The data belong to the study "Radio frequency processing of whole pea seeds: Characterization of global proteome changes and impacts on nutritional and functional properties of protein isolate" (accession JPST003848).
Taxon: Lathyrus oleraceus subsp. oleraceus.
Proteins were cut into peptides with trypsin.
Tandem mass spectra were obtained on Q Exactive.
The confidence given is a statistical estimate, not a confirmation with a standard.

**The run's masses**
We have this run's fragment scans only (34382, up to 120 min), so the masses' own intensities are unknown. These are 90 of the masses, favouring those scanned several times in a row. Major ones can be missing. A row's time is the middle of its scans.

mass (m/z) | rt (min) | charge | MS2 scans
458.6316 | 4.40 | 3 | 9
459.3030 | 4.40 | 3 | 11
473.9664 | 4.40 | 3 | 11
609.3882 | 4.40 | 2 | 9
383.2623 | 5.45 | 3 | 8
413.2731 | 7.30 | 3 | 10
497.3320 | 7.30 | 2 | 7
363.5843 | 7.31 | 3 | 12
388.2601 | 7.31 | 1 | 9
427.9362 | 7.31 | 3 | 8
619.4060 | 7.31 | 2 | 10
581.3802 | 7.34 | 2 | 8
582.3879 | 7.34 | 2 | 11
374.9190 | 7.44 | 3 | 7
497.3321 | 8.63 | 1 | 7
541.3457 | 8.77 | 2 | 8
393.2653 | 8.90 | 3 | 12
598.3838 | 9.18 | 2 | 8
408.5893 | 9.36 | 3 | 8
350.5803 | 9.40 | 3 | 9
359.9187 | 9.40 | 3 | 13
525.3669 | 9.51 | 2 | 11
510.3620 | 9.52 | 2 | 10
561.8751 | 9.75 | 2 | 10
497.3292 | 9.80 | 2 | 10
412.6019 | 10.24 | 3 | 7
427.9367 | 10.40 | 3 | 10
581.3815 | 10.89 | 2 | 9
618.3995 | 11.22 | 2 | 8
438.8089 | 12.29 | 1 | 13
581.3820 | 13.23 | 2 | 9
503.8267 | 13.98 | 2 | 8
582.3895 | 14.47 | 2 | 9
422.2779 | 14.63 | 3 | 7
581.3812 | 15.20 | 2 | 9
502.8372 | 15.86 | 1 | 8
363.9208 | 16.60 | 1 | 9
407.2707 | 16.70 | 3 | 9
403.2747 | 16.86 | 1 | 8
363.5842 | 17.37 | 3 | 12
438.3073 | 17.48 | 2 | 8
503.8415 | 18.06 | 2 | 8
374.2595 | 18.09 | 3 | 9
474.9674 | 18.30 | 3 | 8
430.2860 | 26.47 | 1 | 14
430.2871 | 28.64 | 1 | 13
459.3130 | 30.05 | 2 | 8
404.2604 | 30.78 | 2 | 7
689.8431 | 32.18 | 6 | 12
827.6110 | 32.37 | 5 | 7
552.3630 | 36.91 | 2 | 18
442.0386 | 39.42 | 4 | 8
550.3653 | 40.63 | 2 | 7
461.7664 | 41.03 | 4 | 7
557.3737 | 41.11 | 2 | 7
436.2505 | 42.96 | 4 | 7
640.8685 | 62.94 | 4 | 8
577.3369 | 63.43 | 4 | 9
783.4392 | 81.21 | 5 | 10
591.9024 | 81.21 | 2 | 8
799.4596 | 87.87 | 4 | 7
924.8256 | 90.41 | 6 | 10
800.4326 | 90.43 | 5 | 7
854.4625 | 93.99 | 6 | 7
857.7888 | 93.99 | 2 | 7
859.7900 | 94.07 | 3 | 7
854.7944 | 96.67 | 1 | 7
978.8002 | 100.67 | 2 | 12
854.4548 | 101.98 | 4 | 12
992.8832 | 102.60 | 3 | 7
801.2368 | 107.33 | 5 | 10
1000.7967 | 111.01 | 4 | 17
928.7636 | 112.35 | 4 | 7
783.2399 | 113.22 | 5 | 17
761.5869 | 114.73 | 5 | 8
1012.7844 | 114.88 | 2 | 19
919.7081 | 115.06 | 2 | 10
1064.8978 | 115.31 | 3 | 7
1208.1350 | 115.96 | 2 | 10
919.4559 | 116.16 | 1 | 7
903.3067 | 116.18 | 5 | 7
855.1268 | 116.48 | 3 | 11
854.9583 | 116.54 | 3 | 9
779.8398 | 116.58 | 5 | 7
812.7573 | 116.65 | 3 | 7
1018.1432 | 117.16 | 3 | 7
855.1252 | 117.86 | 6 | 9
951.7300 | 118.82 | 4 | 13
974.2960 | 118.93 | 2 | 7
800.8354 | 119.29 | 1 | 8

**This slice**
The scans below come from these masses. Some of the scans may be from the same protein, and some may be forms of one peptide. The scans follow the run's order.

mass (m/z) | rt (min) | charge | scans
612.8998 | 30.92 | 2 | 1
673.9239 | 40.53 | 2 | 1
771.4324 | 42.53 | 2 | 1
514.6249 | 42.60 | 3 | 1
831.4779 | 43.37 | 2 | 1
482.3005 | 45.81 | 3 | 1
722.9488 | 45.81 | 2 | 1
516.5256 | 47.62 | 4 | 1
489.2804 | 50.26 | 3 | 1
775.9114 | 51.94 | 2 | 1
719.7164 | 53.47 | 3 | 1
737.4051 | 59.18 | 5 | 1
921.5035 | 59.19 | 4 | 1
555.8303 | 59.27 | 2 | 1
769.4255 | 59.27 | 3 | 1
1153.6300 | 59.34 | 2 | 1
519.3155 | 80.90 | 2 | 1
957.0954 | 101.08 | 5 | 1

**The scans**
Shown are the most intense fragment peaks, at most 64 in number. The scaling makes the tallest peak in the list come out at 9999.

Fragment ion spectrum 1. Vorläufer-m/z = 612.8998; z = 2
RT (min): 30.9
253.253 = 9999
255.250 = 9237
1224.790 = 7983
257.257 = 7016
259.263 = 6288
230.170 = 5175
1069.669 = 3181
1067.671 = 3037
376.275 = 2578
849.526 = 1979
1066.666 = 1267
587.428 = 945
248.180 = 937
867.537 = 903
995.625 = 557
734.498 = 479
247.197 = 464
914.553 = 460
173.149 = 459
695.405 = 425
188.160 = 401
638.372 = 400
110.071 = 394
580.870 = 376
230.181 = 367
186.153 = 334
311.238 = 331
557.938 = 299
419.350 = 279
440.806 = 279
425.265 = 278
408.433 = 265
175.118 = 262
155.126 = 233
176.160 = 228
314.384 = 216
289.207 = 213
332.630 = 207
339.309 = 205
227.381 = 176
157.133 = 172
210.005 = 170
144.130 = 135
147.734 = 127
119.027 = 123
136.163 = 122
Peptide call: none found

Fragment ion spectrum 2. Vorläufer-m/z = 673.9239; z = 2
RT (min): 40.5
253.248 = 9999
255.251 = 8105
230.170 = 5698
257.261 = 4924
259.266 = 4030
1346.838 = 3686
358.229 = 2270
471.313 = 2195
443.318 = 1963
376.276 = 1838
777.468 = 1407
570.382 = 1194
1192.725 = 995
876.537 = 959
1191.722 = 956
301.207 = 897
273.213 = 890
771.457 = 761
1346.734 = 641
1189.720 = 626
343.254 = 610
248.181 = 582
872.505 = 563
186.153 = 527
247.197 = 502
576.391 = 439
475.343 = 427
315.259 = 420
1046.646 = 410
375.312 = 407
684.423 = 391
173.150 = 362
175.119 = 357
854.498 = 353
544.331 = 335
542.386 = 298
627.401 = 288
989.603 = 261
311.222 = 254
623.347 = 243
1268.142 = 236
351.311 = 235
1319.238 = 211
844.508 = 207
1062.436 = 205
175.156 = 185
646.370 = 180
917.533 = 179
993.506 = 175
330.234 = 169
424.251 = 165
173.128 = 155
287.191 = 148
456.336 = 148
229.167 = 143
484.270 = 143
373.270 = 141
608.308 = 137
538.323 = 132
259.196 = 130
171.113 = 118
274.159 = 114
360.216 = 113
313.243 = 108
Peptide call: (+229.16)-AGIVGGSTVK(+229.16)
Reliability: very high
Not ruled out: -
Protein: Adenylyl cyclase-associated protein (KIW84_074285, A0A9D5A099)
Marked peaks: 230.170 = cleaved tag; 273.213 = a1; 301.207 = b1; 330.234 = a2; 358.229 = b2; 376.276 = y1; 443.318 = a3; 471.313 = b3; 475.343 = y2; 542.386 = a4; 570.382 = b4; 576.391 = y3; 627.401 = b5; 684.423 = b6; 771.457 = b7; 777.468 = y6; 844.508 = a8; 854.498 = b8-18; 872.505 = b8; 876.537 = y7; 1046.646 = y9; 1346.838 = precursor

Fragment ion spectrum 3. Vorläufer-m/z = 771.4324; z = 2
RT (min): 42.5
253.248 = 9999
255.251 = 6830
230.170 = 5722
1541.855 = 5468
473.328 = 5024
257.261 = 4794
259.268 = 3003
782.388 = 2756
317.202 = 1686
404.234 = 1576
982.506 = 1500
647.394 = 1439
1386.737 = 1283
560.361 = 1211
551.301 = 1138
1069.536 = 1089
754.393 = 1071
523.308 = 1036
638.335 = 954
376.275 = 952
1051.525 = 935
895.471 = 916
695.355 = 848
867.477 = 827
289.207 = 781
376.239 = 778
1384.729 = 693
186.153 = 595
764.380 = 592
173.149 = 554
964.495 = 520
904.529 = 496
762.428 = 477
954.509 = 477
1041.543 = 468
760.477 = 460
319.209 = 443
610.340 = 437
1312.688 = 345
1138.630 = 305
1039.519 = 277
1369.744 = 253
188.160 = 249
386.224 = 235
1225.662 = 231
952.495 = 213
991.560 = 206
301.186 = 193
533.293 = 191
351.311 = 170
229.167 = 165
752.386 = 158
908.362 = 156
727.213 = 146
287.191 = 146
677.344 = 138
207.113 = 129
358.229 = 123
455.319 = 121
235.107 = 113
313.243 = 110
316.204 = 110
Peptide call: (+229.16)-SSFSGSLSSPK(+229.16)
Reliability: very high
Not ruled out: -
Protein: Outer envelope pore protein 16, chloroplastic (OEP16, Q41050)
Marked peaks: 230.170 = cleaved tag; 289.207 = a1; 317.202 = b1; 376.239 = a2; 376.275 = y1; 386.224 = b2-18; 404.234 = b2; 455.319 = y2-18; 473.328 = y2; 523.308 = a3; 533.293 = b3-18; 551.301 = b3; 560.361 = y3; 610.340 = a4; 638.335 = b4; 647.394 = y4; 677.344 = b5-18; 695.355 = b5; 754.393 = a6; 760.477 = y5; 762.428 = precursor-18^2; 764.380 = b6-18; 782.388 = b6; 867.477 = a7; 895.471 = b7; 904.529 = y7; 954.509 = a8; 964.495 = b8-18; 982.506 = b8; 991.560 = y8; 1041.543 = a9; 1051.525 = b9-18; 1069.536 = b9; 1138.630 = y9; 1225.662 = y10; 1541.855 = precursor

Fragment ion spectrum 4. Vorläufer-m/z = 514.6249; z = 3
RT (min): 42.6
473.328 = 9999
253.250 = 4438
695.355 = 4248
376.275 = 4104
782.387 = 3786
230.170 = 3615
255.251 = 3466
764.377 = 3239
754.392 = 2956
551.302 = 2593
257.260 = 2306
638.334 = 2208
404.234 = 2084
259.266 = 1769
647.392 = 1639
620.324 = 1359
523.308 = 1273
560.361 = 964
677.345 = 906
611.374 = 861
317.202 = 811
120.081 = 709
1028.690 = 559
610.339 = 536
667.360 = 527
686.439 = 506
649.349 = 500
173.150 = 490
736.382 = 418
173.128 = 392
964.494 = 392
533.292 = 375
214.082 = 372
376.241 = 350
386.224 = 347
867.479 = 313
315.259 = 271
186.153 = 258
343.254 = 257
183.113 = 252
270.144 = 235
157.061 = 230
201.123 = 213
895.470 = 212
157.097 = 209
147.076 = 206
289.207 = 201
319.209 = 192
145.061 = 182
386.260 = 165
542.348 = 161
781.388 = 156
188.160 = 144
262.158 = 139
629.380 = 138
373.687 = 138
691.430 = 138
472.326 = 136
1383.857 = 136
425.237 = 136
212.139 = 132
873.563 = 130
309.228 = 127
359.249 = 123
The same neutral mass as scan 3, at another charge and at about the same time. Recurring here: scan 3's b4, b5, b6, b7, y1, y2, y3 and y4.
Peptide call: (+229.16)-SSFSGSLSSPK(+229.16)
Reliability: very high
Not ruled out: -
Protein: Outer envelope pore protein 16, chloroplastic (OEP16, Q41050)
Marked peaks: 120.081 = imm. F; 145.061 = int SG; 173.128 = int SL-28; 183.113 = int SL-18; 201.123 = int SL; 230.170 = cleaved tag; 289.207 = a1; 317.202 = b1; 359.249 = y1-17; 376.241 = a2; 376.275 = y1; 386.224 = b2-18; 404.234 = b2; 473.328 = y2; 523.308 = a3; 533.292 = b3-18; 542.348 = y3-18; 551.302 = b3; 560.361 = y3; 610.339 = a4; 620.324 = b4-18; 629.380 = y4-18; 638.334 = b4; 647.392 = y4; 667.360 = a5; 677.345 = b5-18; 695.355 = b5; 754.392 = a6; 764.377 = b6-18; 782.387 = b6; 867.479 = a7; 895.470 = b7; 964.494 = b8-18

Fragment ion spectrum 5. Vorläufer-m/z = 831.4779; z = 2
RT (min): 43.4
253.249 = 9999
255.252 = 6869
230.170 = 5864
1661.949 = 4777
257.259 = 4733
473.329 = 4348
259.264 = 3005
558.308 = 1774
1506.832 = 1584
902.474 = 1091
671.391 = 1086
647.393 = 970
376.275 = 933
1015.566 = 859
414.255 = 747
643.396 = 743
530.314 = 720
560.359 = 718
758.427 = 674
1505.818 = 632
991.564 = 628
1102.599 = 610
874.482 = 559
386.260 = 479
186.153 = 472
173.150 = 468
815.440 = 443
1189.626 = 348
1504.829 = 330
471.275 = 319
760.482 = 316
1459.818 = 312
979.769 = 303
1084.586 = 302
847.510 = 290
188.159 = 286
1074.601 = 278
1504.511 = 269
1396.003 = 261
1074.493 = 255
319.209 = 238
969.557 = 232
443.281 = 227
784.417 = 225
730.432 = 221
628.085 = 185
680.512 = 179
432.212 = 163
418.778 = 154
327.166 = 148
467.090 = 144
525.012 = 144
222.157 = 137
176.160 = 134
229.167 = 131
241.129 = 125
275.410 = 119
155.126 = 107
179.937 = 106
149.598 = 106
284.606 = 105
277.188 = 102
Peptide call: (+229.16)-PSGSISGSLSSPK(+229.16)
Reliability: very high
Not ruled out: -
Protein: Outer envelope pore protein 16 (KIW84_057846, A0A9D4X498)
Marked peaks: 230.170 = cleaved tag; 376.275 = y1; 386.260 = a2; 414.255 = b2; 443.281 = a3; 471.275 = b3; 473.329 = y2; 530.314 = a4; 558.308 = b4; 560.359 = y3; 643.396 = a5; 647.393 = y4; 671.391 = b5; 730.432 = a6; 758.427 = b6; 760.482 = y5; 815.440 = b7; 847.510 = y6; 874.482 = a8; 902.474 = b8; 991.564 = y8; 1015.566 = b9; 1074.601 = a10; 1084.586 = b10-18; 1102.599 = b10; 1189.626 = b11; 1661.949 = precursor

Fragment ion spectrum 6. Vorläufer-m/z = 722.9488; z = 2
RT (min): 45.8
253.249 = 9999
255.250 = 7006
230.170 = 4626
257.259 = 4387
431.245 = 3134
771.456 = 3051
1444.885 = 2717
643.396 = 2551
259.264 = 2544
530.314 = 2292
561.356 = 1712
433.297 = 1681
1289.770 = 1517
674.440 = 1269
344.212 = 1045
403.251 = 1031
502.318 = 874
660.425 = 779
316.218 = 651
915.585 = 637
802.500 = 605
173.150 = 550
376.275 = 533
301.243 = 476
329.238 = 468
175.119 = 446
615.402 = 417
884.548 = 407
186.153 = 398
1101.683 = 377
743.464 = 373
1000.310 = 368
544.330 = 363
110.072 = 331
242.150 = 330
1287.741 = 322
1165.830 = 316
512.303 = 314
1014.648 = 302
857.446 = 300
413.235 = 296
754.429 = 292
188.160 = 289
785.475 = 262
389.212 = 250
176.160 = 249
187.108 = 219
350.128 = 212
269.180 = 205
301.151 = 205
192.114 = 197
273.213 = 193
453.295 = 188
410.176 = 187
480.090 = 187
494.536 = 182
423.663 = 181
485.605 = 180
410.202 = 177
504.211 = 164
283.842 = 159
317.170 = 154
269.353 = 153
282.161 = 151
Peptide call: (+229.16)-NSVLQIQGK(+229.16)
Reliability: very high
Not ruled out: -
Protein: Adenylyl cyclase-associated protein (KIW84_074285, A0A9D5A099)
Marked peaks: 230.170 = cleaved tag; 316.218 = a1; 344.212 = b1; 376.275 = y1; 403.251 = a2; 413.235 = b2-18; 431.245 = b2; 433.297 = y2; 502.318 = a3; 512.303 = b3-18; 530.314 = b3; 544.330 = y3-17; 561.356 = y3; 615.402 = a4; 643.396 = b4; 674.440 = y4; 743.464 = a5; 754.429 = b5-17; 771.456 = b5; 785.475 = y5-17; 802.500 = y5; 884.548 = b6; 915.585 = y6; 1014.648 = y7; 1101.683 = y8; 1444.885 = precursor

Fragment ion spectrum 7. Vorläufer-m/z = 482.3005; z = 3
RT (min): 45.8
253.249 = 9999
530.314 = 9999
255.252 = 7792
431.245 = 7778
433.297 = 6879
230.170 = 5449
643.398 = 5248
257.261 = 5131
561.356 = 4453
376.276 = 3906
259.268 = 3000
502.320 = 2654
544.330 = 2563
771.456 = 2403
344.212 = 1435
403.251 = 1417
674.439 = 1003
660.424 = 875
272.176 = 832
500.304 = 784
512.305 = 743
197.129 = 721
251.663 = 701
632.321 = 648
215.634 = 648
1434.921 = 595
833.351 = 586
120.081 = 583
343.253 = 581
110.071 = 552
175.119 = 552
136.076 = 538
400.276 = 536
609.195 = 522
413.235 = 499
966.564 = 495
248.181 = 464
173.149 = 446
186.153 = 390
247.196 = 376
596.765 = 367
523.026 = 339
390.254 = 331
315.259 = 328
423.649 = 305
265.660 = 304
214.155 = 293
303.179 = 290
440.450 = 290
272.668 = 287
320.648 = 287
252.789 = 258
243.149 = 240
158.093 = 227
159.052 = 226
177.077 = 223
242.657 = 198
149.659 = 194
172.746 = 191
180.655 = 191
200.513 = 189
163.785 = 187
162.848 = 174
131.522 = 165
The same neutral mass as scan 6, in a different charge state and at about the same time. Shared peaks include scan 6's b2, b3, b4, b5, y1, y2, y3 and y4.
Peptide call: (+229.16)-NSVLQIQGK(+229.16)
Reliability: very high
Not ruled out: -
Protein: Adenylyl cyclase-associated protein (KIW84_074285, A0A9D5A099)
Marked peaks: 230.170 = cleaved tag; 272.668 = y3-17^2; 344.212 = b1; 376.276 = y1; 403.251 = a2; 413.235 = b2-18; 431.245 = b2; 433.297 = y2; 502.320 = a3; 512.305 = b3-18; 530.314 = b3; 544.330 = y3-17; 561.356 = y3; 643.398 = b4; 674.439 = y4; 771.456 = b5

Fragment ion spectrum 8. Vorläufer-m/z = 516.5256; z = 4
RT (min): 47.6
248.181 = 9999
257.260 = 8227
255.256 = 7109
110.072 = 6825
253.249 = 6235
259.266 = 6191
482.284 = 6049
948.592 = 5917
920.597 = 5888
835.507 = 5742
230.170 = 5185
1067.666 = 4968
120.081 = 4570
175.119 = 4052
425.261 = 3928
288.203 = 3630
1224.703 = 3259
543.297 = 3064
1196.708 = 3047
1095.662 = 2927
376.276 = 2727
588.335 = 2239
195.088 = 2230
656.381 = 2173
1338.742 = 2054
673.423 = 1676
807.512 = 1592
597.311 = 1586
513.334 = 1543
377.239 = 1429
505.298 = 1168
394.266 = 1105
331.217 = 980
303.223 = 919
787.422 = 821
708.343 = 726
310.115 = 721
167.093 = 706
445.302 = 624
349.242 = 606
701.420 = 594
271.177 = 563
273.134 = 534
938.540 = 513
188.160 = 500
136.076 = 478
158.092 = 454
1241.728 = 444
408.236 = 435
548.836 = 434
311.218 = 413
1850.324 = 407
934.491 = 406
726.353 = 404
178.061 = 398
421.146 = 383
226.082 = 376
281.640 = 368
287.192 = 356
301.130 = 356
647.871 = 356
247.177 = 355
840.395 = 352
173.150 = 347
Peptide call: (+229.16)-TPDLMFHYASSAHK(+229.16)
Reliability: very high
Not ruled out: -
Protein: phosphoribosylaminoimidazole carboxylase (KIW84_063914, A0A9D4W8V5)
Marked peaks: 110.072 = imm. H; 120.081 = imm. F; 136.076 = imm. Y; 230.170 = cleaved tag; 303.223 = a1; 331.217 = b1; 376.276 = y1; 513.334 = y2; 543.297 = b3; 656.381 = b4; 787.422 = b5; 934.491 = b6

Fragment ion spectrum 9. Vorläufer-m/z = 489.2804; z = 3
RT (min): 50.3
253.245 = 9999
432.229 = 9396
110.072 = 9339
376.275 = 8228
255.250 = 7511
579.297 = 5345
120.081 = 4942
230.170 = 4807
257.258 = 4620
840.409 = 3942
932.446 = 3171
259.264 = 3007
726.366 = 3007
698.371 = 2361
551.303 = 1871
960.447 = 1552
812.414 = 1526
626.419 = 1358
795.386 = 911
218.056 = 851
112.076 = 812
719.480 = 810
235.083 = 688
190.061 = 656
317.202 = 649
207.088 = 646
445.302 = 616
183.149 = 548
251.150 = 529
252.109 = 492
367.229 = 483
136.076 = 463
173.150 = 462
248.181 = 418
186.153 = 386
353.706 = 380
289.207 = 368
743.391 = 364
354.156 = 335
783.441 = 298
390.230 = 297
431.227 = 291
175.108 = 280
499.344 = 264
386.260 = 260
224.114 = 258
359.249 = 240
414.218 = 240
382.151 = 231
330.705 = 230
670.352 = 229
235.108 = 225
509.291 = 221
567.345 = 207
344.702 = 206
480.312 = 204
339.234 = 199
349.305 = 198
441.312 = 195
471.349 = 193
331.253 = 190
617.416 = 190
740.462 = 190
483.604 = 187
Peptide call: (+229.16)-SDFFNHLK(+229.16)
Reliability: very high
Not ruled out: -
Protein: Adenylyl cyclase-associated protein (KIW84_074285, A0A9D5A099)
Marked peaks: 110.072 = imm. H; 120.081 = imm. F; 224.114 = int NH-28; 230.170 = cleaved tag; 251.150 = int HL; 252.109 = int NH; 289.207 = a1; 317.202 = b1; 359.249 = y1-17; 376.275 = y1; 414.218 = b2-18; 432.229 = b2; 471.349 = y2-18; 483.604 = precursor-17^3; 509.291 = y6-17^2; 551.303 = a3; 579.297 = b3; 626.419 = y3; 698.371 = a4; 726.366 = b4; 740.462 = y4; 812.414 = a5; 840.409 = b5; 960.447 = b6-17

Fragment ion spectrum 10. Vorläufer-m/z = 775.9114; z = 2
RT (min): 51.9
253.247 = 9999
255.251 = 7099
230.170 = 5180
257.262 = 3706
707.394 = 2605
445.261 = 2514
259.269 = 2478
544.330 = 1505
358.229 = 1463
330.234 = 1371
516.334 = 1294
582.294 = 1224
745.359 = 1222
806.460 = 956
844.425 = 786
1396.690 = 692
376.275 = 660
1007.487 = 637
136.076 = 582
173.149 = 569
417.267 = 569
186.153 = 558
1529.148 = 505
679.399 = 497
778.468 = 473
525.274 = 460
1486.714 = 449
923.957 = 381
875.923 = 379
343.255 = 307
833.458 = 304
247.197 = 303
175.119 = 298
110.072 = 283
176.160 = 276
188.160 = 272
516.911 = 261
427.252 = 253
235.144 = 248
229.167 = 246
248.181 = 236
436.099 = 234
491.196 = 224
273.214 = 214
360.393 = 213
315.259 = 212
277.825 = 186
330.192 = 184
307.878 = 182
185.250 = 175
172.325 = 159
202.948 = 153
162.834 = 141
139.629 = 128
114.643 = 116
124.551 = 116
Peptide call: [+229.1629]-QSVYVYGC[+45.9877]K[+229.1629]
Reliability: high
Not ruled out: -
Protein: Adenylyl cyclase-associated protein (KIW84_074285, A0A9D5A099)
Marked peaks: 136.076 = imm. Y; 230.170 = cleaved tag; 330.234 = a1; 358.229 = b1; 376.275 = y1; 417.267 = a2; 427.252 = b2-18; 445.261 = b2; 516.334 = a3; 525.274 = y2; 544.330 = b3; 582.294 = y3; 679.399 = a4; 707.394 = b4; 745.359 = y4; 778.468 = a5; 806.460 = b5; 844.425 = y5; 1007.487 = y6

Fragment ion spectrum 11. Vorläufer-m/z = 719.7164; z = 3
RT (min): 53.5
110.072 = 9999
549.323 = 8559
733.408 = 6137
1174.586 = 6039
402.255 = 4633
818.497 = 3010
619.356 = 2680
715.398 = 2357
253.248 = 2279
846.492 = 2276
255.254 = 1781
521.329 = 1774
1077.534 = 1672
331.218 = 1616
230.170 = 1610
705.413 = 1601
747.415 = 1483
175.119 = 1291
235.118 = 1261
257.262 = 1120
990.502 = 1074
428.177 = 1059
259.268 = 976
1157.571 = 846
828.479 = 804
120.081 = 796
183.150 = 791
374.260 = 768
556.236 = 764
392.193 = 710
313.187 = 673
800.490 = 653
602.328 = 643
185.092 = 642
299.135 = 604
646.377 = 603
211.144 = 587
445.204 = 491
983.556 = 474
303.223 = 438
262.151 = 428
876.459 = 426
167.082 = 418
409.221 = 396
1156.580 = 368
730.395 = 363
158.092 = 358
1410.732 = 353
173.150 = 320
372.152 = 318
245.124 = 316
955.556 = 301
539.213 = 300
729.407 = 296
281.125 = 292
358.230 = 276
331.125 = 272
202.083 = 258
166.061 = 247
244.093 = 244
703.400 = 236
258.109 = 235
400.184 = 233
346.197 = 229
Peptide call: (+229.16)-TAFPSLHPSNEQPIFSR
Reliability: very high
Not ruled out: -
Protein: DUF7733 domain-containing protein (KIW84_065345, A0A9D5AA18)
Marked peaks: 110.072 = imm. H; 120.081 = imm. F; 158.092 = y1-17; 167.082 = int PS-18; 175.119 = y1; 183.150 = int PI-28; 185.092 = int PS; 202.083 = int SN; 211.144 = int PI; 230.170 = cleaved tag; 235.118 = int HP; 244.093 = int NE; 245.124 = y2-17; 258.109 = int EQ; 262.151 = y2; 281.125 = int PSN-18; 299.135 = int PSN; 303.223 = a1; 331.125 = int SNE; 331.218 = b1; 372.152 = int NEQ; 374.260 = a2; 392.193 = y3-17; 402.255 = b2; 409.221 = y3; 428.177 = int PSNE; 521.329 = a3; 549.323 = b3; 556.236 = int PSNEQ; 602.328 = y5-17; 619.356 = y5; 646.377 = b4; 705.413 = a5; 715.398 = b5-18; 729.407 = y6-18; 730.395 = y6-17; 733.408 = b5; 747.415 = y6; 818.497 = a6; 828.479 = b6-18; 846.492 = b6; 876.459 = y7; 955.556 = a7; 983.556 = b7; 990.502 = y8; 1077.534 = y9; 1156.580 = y10-18; 1174.586 = y10; 1410.732 = b11

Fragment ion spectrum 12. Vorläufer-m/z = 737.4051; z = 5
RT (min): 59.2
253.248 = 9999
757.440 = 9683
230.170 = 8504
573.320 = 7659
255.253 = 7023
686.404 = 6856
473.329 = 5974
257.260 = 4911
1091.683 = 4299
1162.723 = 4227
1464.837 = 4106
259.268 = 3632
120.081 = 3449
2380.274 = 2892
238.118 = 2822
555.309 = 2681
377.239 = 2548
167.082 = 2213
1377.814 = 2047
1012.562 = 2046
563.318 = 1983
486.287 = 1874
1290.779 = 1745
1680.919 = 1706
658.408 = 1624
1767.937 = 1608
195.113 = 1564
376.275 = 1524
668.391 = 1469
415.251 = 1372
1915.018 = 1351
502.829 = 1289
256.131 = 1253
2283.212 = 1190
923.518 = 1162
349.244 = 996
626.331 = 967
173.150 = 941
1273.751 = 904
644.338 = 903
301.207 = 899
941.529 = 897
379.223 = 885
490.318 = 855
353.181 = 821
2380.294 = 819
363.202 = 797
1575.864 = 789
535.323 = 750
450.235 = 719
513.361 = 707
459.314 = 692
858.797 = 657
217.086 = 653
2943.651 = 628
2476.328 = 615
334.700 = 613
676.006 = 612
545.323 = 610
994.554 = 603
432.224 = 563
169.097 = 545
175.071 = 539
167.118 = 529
Peptide call: (+229.16)-ANASIAPSAPPPPPASLFSSESSQASSSK(+229.16)PK(+229.16)
Reliability: very high
Not ruled out: -
Protein: Adenylyl cyclase-associated protein (KIW84_074285, A0A9D5A099)
Marked peaks: 120.081 = imm. F; 167.118 = int PP-28; 169.097 = int AP; 175.071 = int SS; 195.113 = int PP; 230.170 = cleaved tag; 238.118 = int APS-18; 256.131 = int APS; 301.207 = b1; 353.181 = int PSAP; 363.202 = int APPP; 376.275 = y1; 415.251 = b2; 450.235 = int PSAPP; 459.314 = y4^2; 473.329 = y2; 486.287 = b3; 502.829 = y5^2; 545.323 = a4; 555.309 = b4-18; 563.318 = int PPPASL; 573.320 = b4; 658.408 = a5; 668.391 = b5-18; 686.404 = b5; 757.440 = b6; 858.797 = y21^3; 923.518 = b8-18; 941.529 = b8; 994.554 = b9-18; 1012.562 = b9; 1091.683 = y6; 1162.723 = y7; 1273.751 = y8-17; 1290.779 = y8; 1377.814 = y9; 1464.837 = y10; 1575.864 = y11-18; 1680.919 = y12; 1767.937 = y13; 1915.018 = y14; 2283.212 = y18; 2380.274 = y19

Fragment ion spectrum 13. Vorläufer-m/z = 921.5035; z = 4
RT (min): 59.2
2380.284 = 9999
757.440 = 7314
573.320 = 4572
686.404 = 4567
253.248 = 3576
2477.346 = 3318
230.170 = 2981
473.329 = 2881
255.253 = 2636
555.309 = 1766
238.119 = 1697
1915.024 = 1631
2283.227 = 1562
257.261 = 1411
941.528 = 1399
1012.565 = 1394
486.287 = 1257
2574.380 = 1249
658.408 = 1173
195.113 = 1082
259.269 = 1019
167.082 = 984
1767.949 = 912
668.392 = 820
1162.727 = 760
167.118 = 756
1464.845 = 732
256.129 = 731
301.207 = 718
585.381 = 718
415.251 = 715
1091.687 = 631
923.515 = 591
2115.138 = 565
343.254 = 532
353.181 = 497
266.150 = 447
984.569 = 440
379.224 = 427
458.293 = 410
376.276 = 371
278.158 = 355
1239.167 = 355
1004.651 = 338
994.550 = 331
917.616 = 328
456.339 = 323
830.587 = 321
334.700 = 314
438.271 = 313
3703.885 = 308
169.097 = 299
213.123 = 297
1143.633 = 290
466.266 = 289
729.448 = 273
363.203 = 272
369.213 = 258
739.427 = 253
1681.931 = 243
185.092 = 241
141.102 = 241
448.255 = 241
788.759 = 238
The same neutral mass as scan 12, at another charge and at about the same time. Shared peaks include scan 12's y2, y6, y7, y10, y13, y14, y18 and y19.
Peptide call: (+229.16)-ANASIAPSAPPPPPASLFSSESSQASSSK(+229.16)PK(+229.16)
Reliability: very high
Not ruled out: -
Protein: Adenylyl cyclase-associated protein (KIW84_074285, A0A9D5A099)
Marked peaks: 141.102 = int AP-28; 167.082 = int PS-18; 167.118 = int PP-28; 169.097 = int AP; 185.092 = int PS; 195.113 = int PP; 230.170 = cleaved tag; 238.119 = int APS-18; 256.129 = int APS; 266.150 = int APP; 301.207 = b1; 353.181 = int PSAP; 363.203 = int APPP; 369.213 = int SIAP; 376.276 = y1; 415.251 = b2; 458.293 = a3; 466.266 = int PPASL; 473.329 = y2; 486.287 = b3; 555.309 = b4-18; 573.320 = b4; 658.408 = a5; 668.392 = b5-18; 686.404 = b5; 729.448 = a6; 739.427 = b6-18; 757.440 = b6; 830.587 = y3; 917.616 = y4; 923.515 = b8-18; 941.528 = b8; 984.569 = a9; 994.550 = b9-18; 1004.651 = y5; 1012.565 = b9; 1091.687 = y6; 1162.727 = y7; 1239.167 = y20^2; 1464.845 = y10; 1767.949 = y13; 1915.024 = y14; 2115.138 = y16; 2283.227 = y18; 2380.284 = y19; 2477.346 = y20; 2574.380 = y21

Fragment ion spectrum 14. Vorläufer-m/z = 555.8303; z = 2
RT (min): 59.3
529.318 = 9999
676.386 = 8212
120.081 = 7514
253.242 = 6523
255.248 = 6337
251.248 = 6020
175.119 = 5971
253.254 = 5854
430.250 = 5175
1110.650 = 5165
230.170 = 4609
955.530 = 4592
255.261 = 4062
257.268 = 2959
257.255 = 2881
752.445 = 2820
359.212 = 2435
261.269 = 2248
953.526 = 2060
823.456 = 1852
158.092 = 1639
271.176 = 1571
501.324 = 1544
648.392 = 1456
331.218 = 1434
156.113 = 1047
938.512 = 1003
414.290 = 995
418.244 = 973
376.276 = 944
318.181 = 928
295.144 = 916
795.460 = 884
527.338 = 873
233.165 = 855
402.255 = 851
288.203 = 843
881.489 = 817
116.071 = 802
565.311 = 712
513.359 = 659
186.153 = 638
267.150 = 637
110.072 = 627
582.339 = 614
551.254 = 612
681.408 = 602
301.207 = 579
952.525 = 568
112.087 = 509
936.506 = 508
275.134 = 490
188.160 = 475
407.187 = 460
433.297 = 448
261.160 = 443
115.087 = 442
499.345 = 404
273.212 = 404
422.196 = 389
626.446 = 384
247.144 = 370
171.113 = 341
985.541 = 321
Peptide call: (+229.16)-EAVFFLR
Reliability: very high
Not ruled out: -
Protein: dihydrolipoyllysine-residue succinyltransferase (KIW84_020321, A0A9D4Y522)
Marked peaks: 112.087 = imm. R-17; 120.081 = imm. F; 158.092 = y1-17; 171.113 = int AV; 175.119 = y1; 230.170 = cleaved tag; 233.165 = int FL-28; 247.144 = int VF; 261.160 = int FL; 267.150 = int FF-28; 271.176 = y2-17; 288.203 = y2; 295.144 = int FF; 318.181 = int AVF; 331.218 = a1; 359.212 = b1; 402.255 = a2; 418.244 = y3-17; 430.250 = b2; 501.324 = a3; 529.318 = b3; 565.311 = y4-17; 582.339 = y4; 648.392 = a4; 676.386 = b4; 681.408 = y5; 752.445 = y6; 795.460 = a5; 823.456 = b5; 1110.650 = precursor

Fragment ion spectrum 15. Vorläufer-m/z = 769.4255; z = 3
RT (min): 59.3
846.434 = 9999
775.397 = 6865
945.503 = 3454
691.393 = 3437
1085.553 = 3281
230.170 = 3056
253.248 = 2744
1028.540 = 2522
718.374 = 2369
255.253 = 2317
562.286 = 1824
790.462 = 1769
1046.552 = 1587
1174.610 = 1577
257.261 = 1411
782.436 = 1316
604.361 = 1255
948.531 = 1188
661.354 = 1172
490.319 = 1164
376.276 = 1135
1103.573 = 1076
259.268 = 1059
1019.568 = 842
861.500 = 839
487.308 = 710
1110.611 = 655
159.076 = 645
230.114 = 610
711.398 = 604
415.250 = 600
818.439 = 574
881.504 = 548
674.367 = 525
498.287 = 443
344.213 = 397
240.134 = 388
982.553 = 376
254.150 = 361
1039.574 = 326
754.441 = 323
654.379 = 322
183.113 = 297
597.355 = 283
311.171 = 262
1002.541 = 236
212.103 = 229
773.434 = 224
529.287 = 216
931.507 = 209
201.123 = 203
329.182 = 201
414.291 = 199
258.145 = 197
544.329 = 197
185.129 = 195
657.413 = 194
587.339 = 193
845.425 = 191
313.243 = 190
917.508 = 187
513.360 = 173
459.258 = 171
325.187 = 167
Peptide call: (+229.16)-NAM(+15.99)VGGAVTGALASAVSNNK(+229.16)
Reliability: very high
Not ruled out: -
Protein: Outer envelope pore protein 16 (KIW84_057846, A0A9D4X498)
Marked peaks: 159.076 = int TG; 183.113 = int VT-18; 185.129 = int AL; 201.123 = int VT; 212.103 = int TGA-18; 230.114 = int TGA; 230.170 = cleaved tag; 240.134 = int VTG-18; 258.145 = int VTG; 329.182 = int GAVT; 344.213 = b1; 376.276 = y1; 415.250 = b2; 490.319 = y2; 498.287 = b3-64; 562.286 = b3; 587.339 = y3-17; 597.355 = b4-64; 604.361 = y3; 654.379 = b5-64; 661.354 = b4; 674.367 = y4-17; 691.393 = y4; 711.398 = b6-64; 718.374 = b5; 773.434 = y5-17; 775.397 = b6; 782.436 = b7-64; 790.462 = y5; 818.439 = a7; 846.434 = b7; 861.500 = y6; 881.504 = b8-64; 917.508 = a8; 931.507 = y7-17; 945.503 = b8; 948.531 = y7; 982.553 = b9-64; 1002.541 = y8-17; 1019.568 = y8; 1028.540 = b9-18; 1039.574 = b10-64; 1046.552 = b9; 1085.553 = b10-18; 1103.573 = b10; 1110.611 = b11-64; 1174.610 = b11

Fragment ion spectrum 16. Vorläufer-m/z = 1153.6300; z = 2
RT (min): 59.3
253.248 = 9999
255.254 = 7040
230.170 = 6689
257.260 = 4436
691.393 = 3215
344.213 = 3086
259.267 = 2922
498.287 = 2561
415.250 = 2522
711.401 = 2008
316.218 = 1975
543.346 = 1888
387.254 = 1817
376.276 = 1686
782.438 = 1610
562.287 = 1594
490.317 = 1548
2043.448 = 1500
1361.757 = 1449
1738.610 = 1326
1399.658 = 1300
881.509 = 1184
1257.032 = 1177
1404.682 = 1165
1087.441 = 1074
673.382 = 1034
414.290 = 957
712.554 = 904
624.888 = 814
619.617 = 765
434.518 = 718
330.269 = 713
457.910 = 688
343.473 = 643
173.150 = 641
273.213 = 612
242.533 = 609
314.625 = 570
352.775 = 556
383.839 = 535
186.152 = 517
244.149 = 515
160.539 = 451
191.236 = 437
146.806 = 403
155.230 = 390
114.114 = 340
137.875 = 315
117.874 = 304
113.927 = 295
The same neutral mass as scan 15, in a different charge state and at about the same time. Shared peaks include that scan's b1, b2, b3, y1, y2 and y4.
Peptide call: (+229.16)-NAM(+15.99)VGGAVTGALASAVSNNK(+229.16)
Reliability: high
Not ruled out: -
Protein: Outer envelope pore protein 16 (KIW84_057846, A0A9D4X498)
Marked peaks: 230.170 = cleaved tag; 316.218 = a1; 344.213 = b1; 376.276 = y1; 387.254 = a2; 415.250 = b2; 490.317 = y2; 498.287 = b3-64; 562.287 = b3; 673.382 = y4-18; 691.393 = y4; 711.401 = b6-64; 782.438 = b7-64; 881.509 = b8-64; 1361.757 = y12

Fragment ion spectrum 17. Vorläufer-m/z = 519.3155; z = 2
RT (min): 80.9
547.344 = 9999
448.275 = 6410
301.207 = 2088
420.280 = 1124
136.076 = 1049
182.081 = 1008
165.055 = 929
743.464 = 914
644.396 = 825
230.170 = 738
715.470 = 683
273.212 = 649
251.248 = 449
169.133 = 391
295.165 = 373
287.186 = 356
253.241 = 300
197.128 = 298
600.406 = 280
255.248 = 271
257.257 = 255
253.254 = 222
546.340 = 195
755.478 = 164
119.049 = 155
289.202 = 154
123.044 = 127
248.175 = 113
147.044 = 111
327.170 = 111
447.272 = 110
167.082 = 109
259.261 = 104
Peptide call: (+229.16)-AFVPVLY
Reliability: very high
Not ruled out: -
Protein: DUF7733 domain-containing protein (KIW84_065345, A0A9D5AA18)
Marked peaks: 136.076 = imm. Y; 169.133 = int VP-28; 182.081 = y1; 197.128 = int VP; 230.170 = cleaved tag; 273.212 = a1; 295.165 = y2; 301.207 = b1; 420.280 = a2; 448.275 = b2; 547.344 = b3; 644.396 = b4; 715.470 = a5; 743.464 = b5

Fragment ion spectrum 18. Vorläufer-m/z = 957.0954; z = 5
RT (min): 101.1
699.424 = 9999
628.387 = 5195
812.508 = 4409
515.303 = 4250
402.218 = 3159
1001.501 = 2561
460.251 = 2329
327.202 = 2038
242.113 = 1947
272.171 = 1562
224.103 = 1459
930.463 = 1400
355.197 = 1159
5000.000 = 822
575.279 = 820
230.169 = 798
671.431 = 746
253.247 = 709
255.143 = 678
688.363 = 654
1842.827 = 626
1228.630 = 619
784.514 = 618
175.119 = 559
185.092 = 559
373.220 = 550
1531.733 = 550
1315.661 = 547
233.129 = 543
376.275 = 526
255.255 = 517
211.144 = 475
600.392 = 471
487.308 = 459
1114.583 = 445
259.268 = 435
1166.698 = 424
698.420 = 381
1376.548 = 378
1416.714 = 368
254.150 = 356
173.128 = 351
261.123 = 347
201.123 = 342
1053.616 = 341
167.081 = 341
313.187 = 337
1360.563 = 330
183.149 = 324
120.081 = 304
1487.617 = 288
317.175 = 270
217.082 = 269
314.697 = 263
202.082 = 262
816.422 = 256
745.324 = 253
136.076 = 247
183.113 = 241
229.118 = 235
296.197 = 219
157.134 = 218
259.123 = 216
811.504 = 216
Peptide call: no reliable match

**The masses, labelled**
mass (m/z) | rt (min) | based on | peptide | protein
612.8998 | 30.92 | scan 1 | unlabelled | -
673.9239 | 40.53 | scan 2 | (+229.16)-AGIVGGSTVK(+229.16) | Adenylyl cyclase-associated protein (A0A9D5A099)
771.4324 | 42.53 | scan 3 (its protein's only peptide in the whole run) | (+229.16)-SSFSGSLSSPK(+229.16) | OEP16 (rests on one peptide)
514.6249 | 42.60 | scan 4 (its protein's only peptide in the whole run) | (+229.16)-SSFSGSLSSPK(+229.16) | OEP16 (rests on one peptide)
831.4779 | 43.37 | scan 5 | (+229.16)-PSGSISGSLSSPK(+229.16) | Outer envelope pore protein 16 (A0A9D4X498)
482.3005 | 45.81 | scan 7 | (+229.16)-NSVLQIQGK(+229.16) | Adenylyl cyclase-associated protein (A0A9D5A099)
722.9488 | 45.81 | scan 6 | (+229.16)-NSVLQIQGK(+229.16) | Adenylyl cyclase-associated protein (A0A9D5A099)
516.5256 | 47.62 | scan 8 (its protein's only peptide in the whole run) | (+229.16)-TPDLMFHYASSAHK(+229.16) | phosphoribosylaminoimidazole carboxylase (A0A9D4W8V5) (rests on one peptide)
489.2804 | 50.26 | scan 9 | (+229.16)-SDFFNHLK(+229.16) | Adenylyl cyclase-associated protein (A0A9D5A099)
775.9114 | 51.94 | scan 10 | [+229.1629]-QSVYVYGC[+45.9877]K[+229.1629] | Adenylyl cyclase-associated protein (A0A9D5A099)
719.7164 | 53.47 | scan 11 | (+229.16)-TAFPSLHPSNEQPIFSR | DUF7733 domain-containing protein (A0A9D5AA18)
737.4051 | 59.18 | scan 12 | (+229.16)-ANASIAPSAPPPPPASLFSSESSQASSSK(+229.16)PK(+229.16) | Adenylyl cyclase-associated protein (A0A9D5A099)
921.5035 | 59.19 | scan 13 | (+229.16)-ANASIAPSAPPPPPASLFSSESSQASSSK(+229.16)PK(+229.16) | Adenylyl cyclase-associated protein (A0A9D5A099)
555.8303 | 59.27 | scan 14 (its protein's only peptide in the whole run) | (+229.16)-EAVFFLR | dihydrolipoyllysine-residue succinyltransferase (A0A9D4Y522) (rests on one peptide)
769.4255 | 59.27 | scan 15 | (+229.16)-NAM(+15.99)VGGAVTGALASAVSNNK(+229.16) | Outer envelope pore protein 16 (A0A9D4X498)
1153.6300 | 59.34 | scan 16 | (+229.16)-NAM(+15.99)VGGAVTGALASAVSNNK(+229.16) | Outer envelope pore protein 16 (A0A9D4X498)
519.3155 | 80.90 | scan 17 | (+229.16)-AFVPVLY | DUF7733 domain-containing protein (A0A9D5AA18)
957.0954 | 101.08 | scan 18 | unlabelled | -

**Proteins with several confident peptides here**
- Scans 2, 6, 7, 9, 10, 12 and 13: 5 peptides of Adenylyl cyclase-associated protein (KIW84_074285, A0A9D5A099). These scans cover residues 121-128, 222-252, 287-296 and 341-358 of its 470 residues.
- Scans 5, 15 and 16: 2 peptides of Outer envelope pore protein 16 (KIW84_057846, A0A9D4X498). These scans cover residues 2-14 and 102-121 of its 146 residues.
- Scans 11 and 17: 2 peptides of DUF7733 domain-containing protein (KIW84_065345, A0A9D5AA18). These scans cover residues 91-107 and 174-180 of its 251 residues.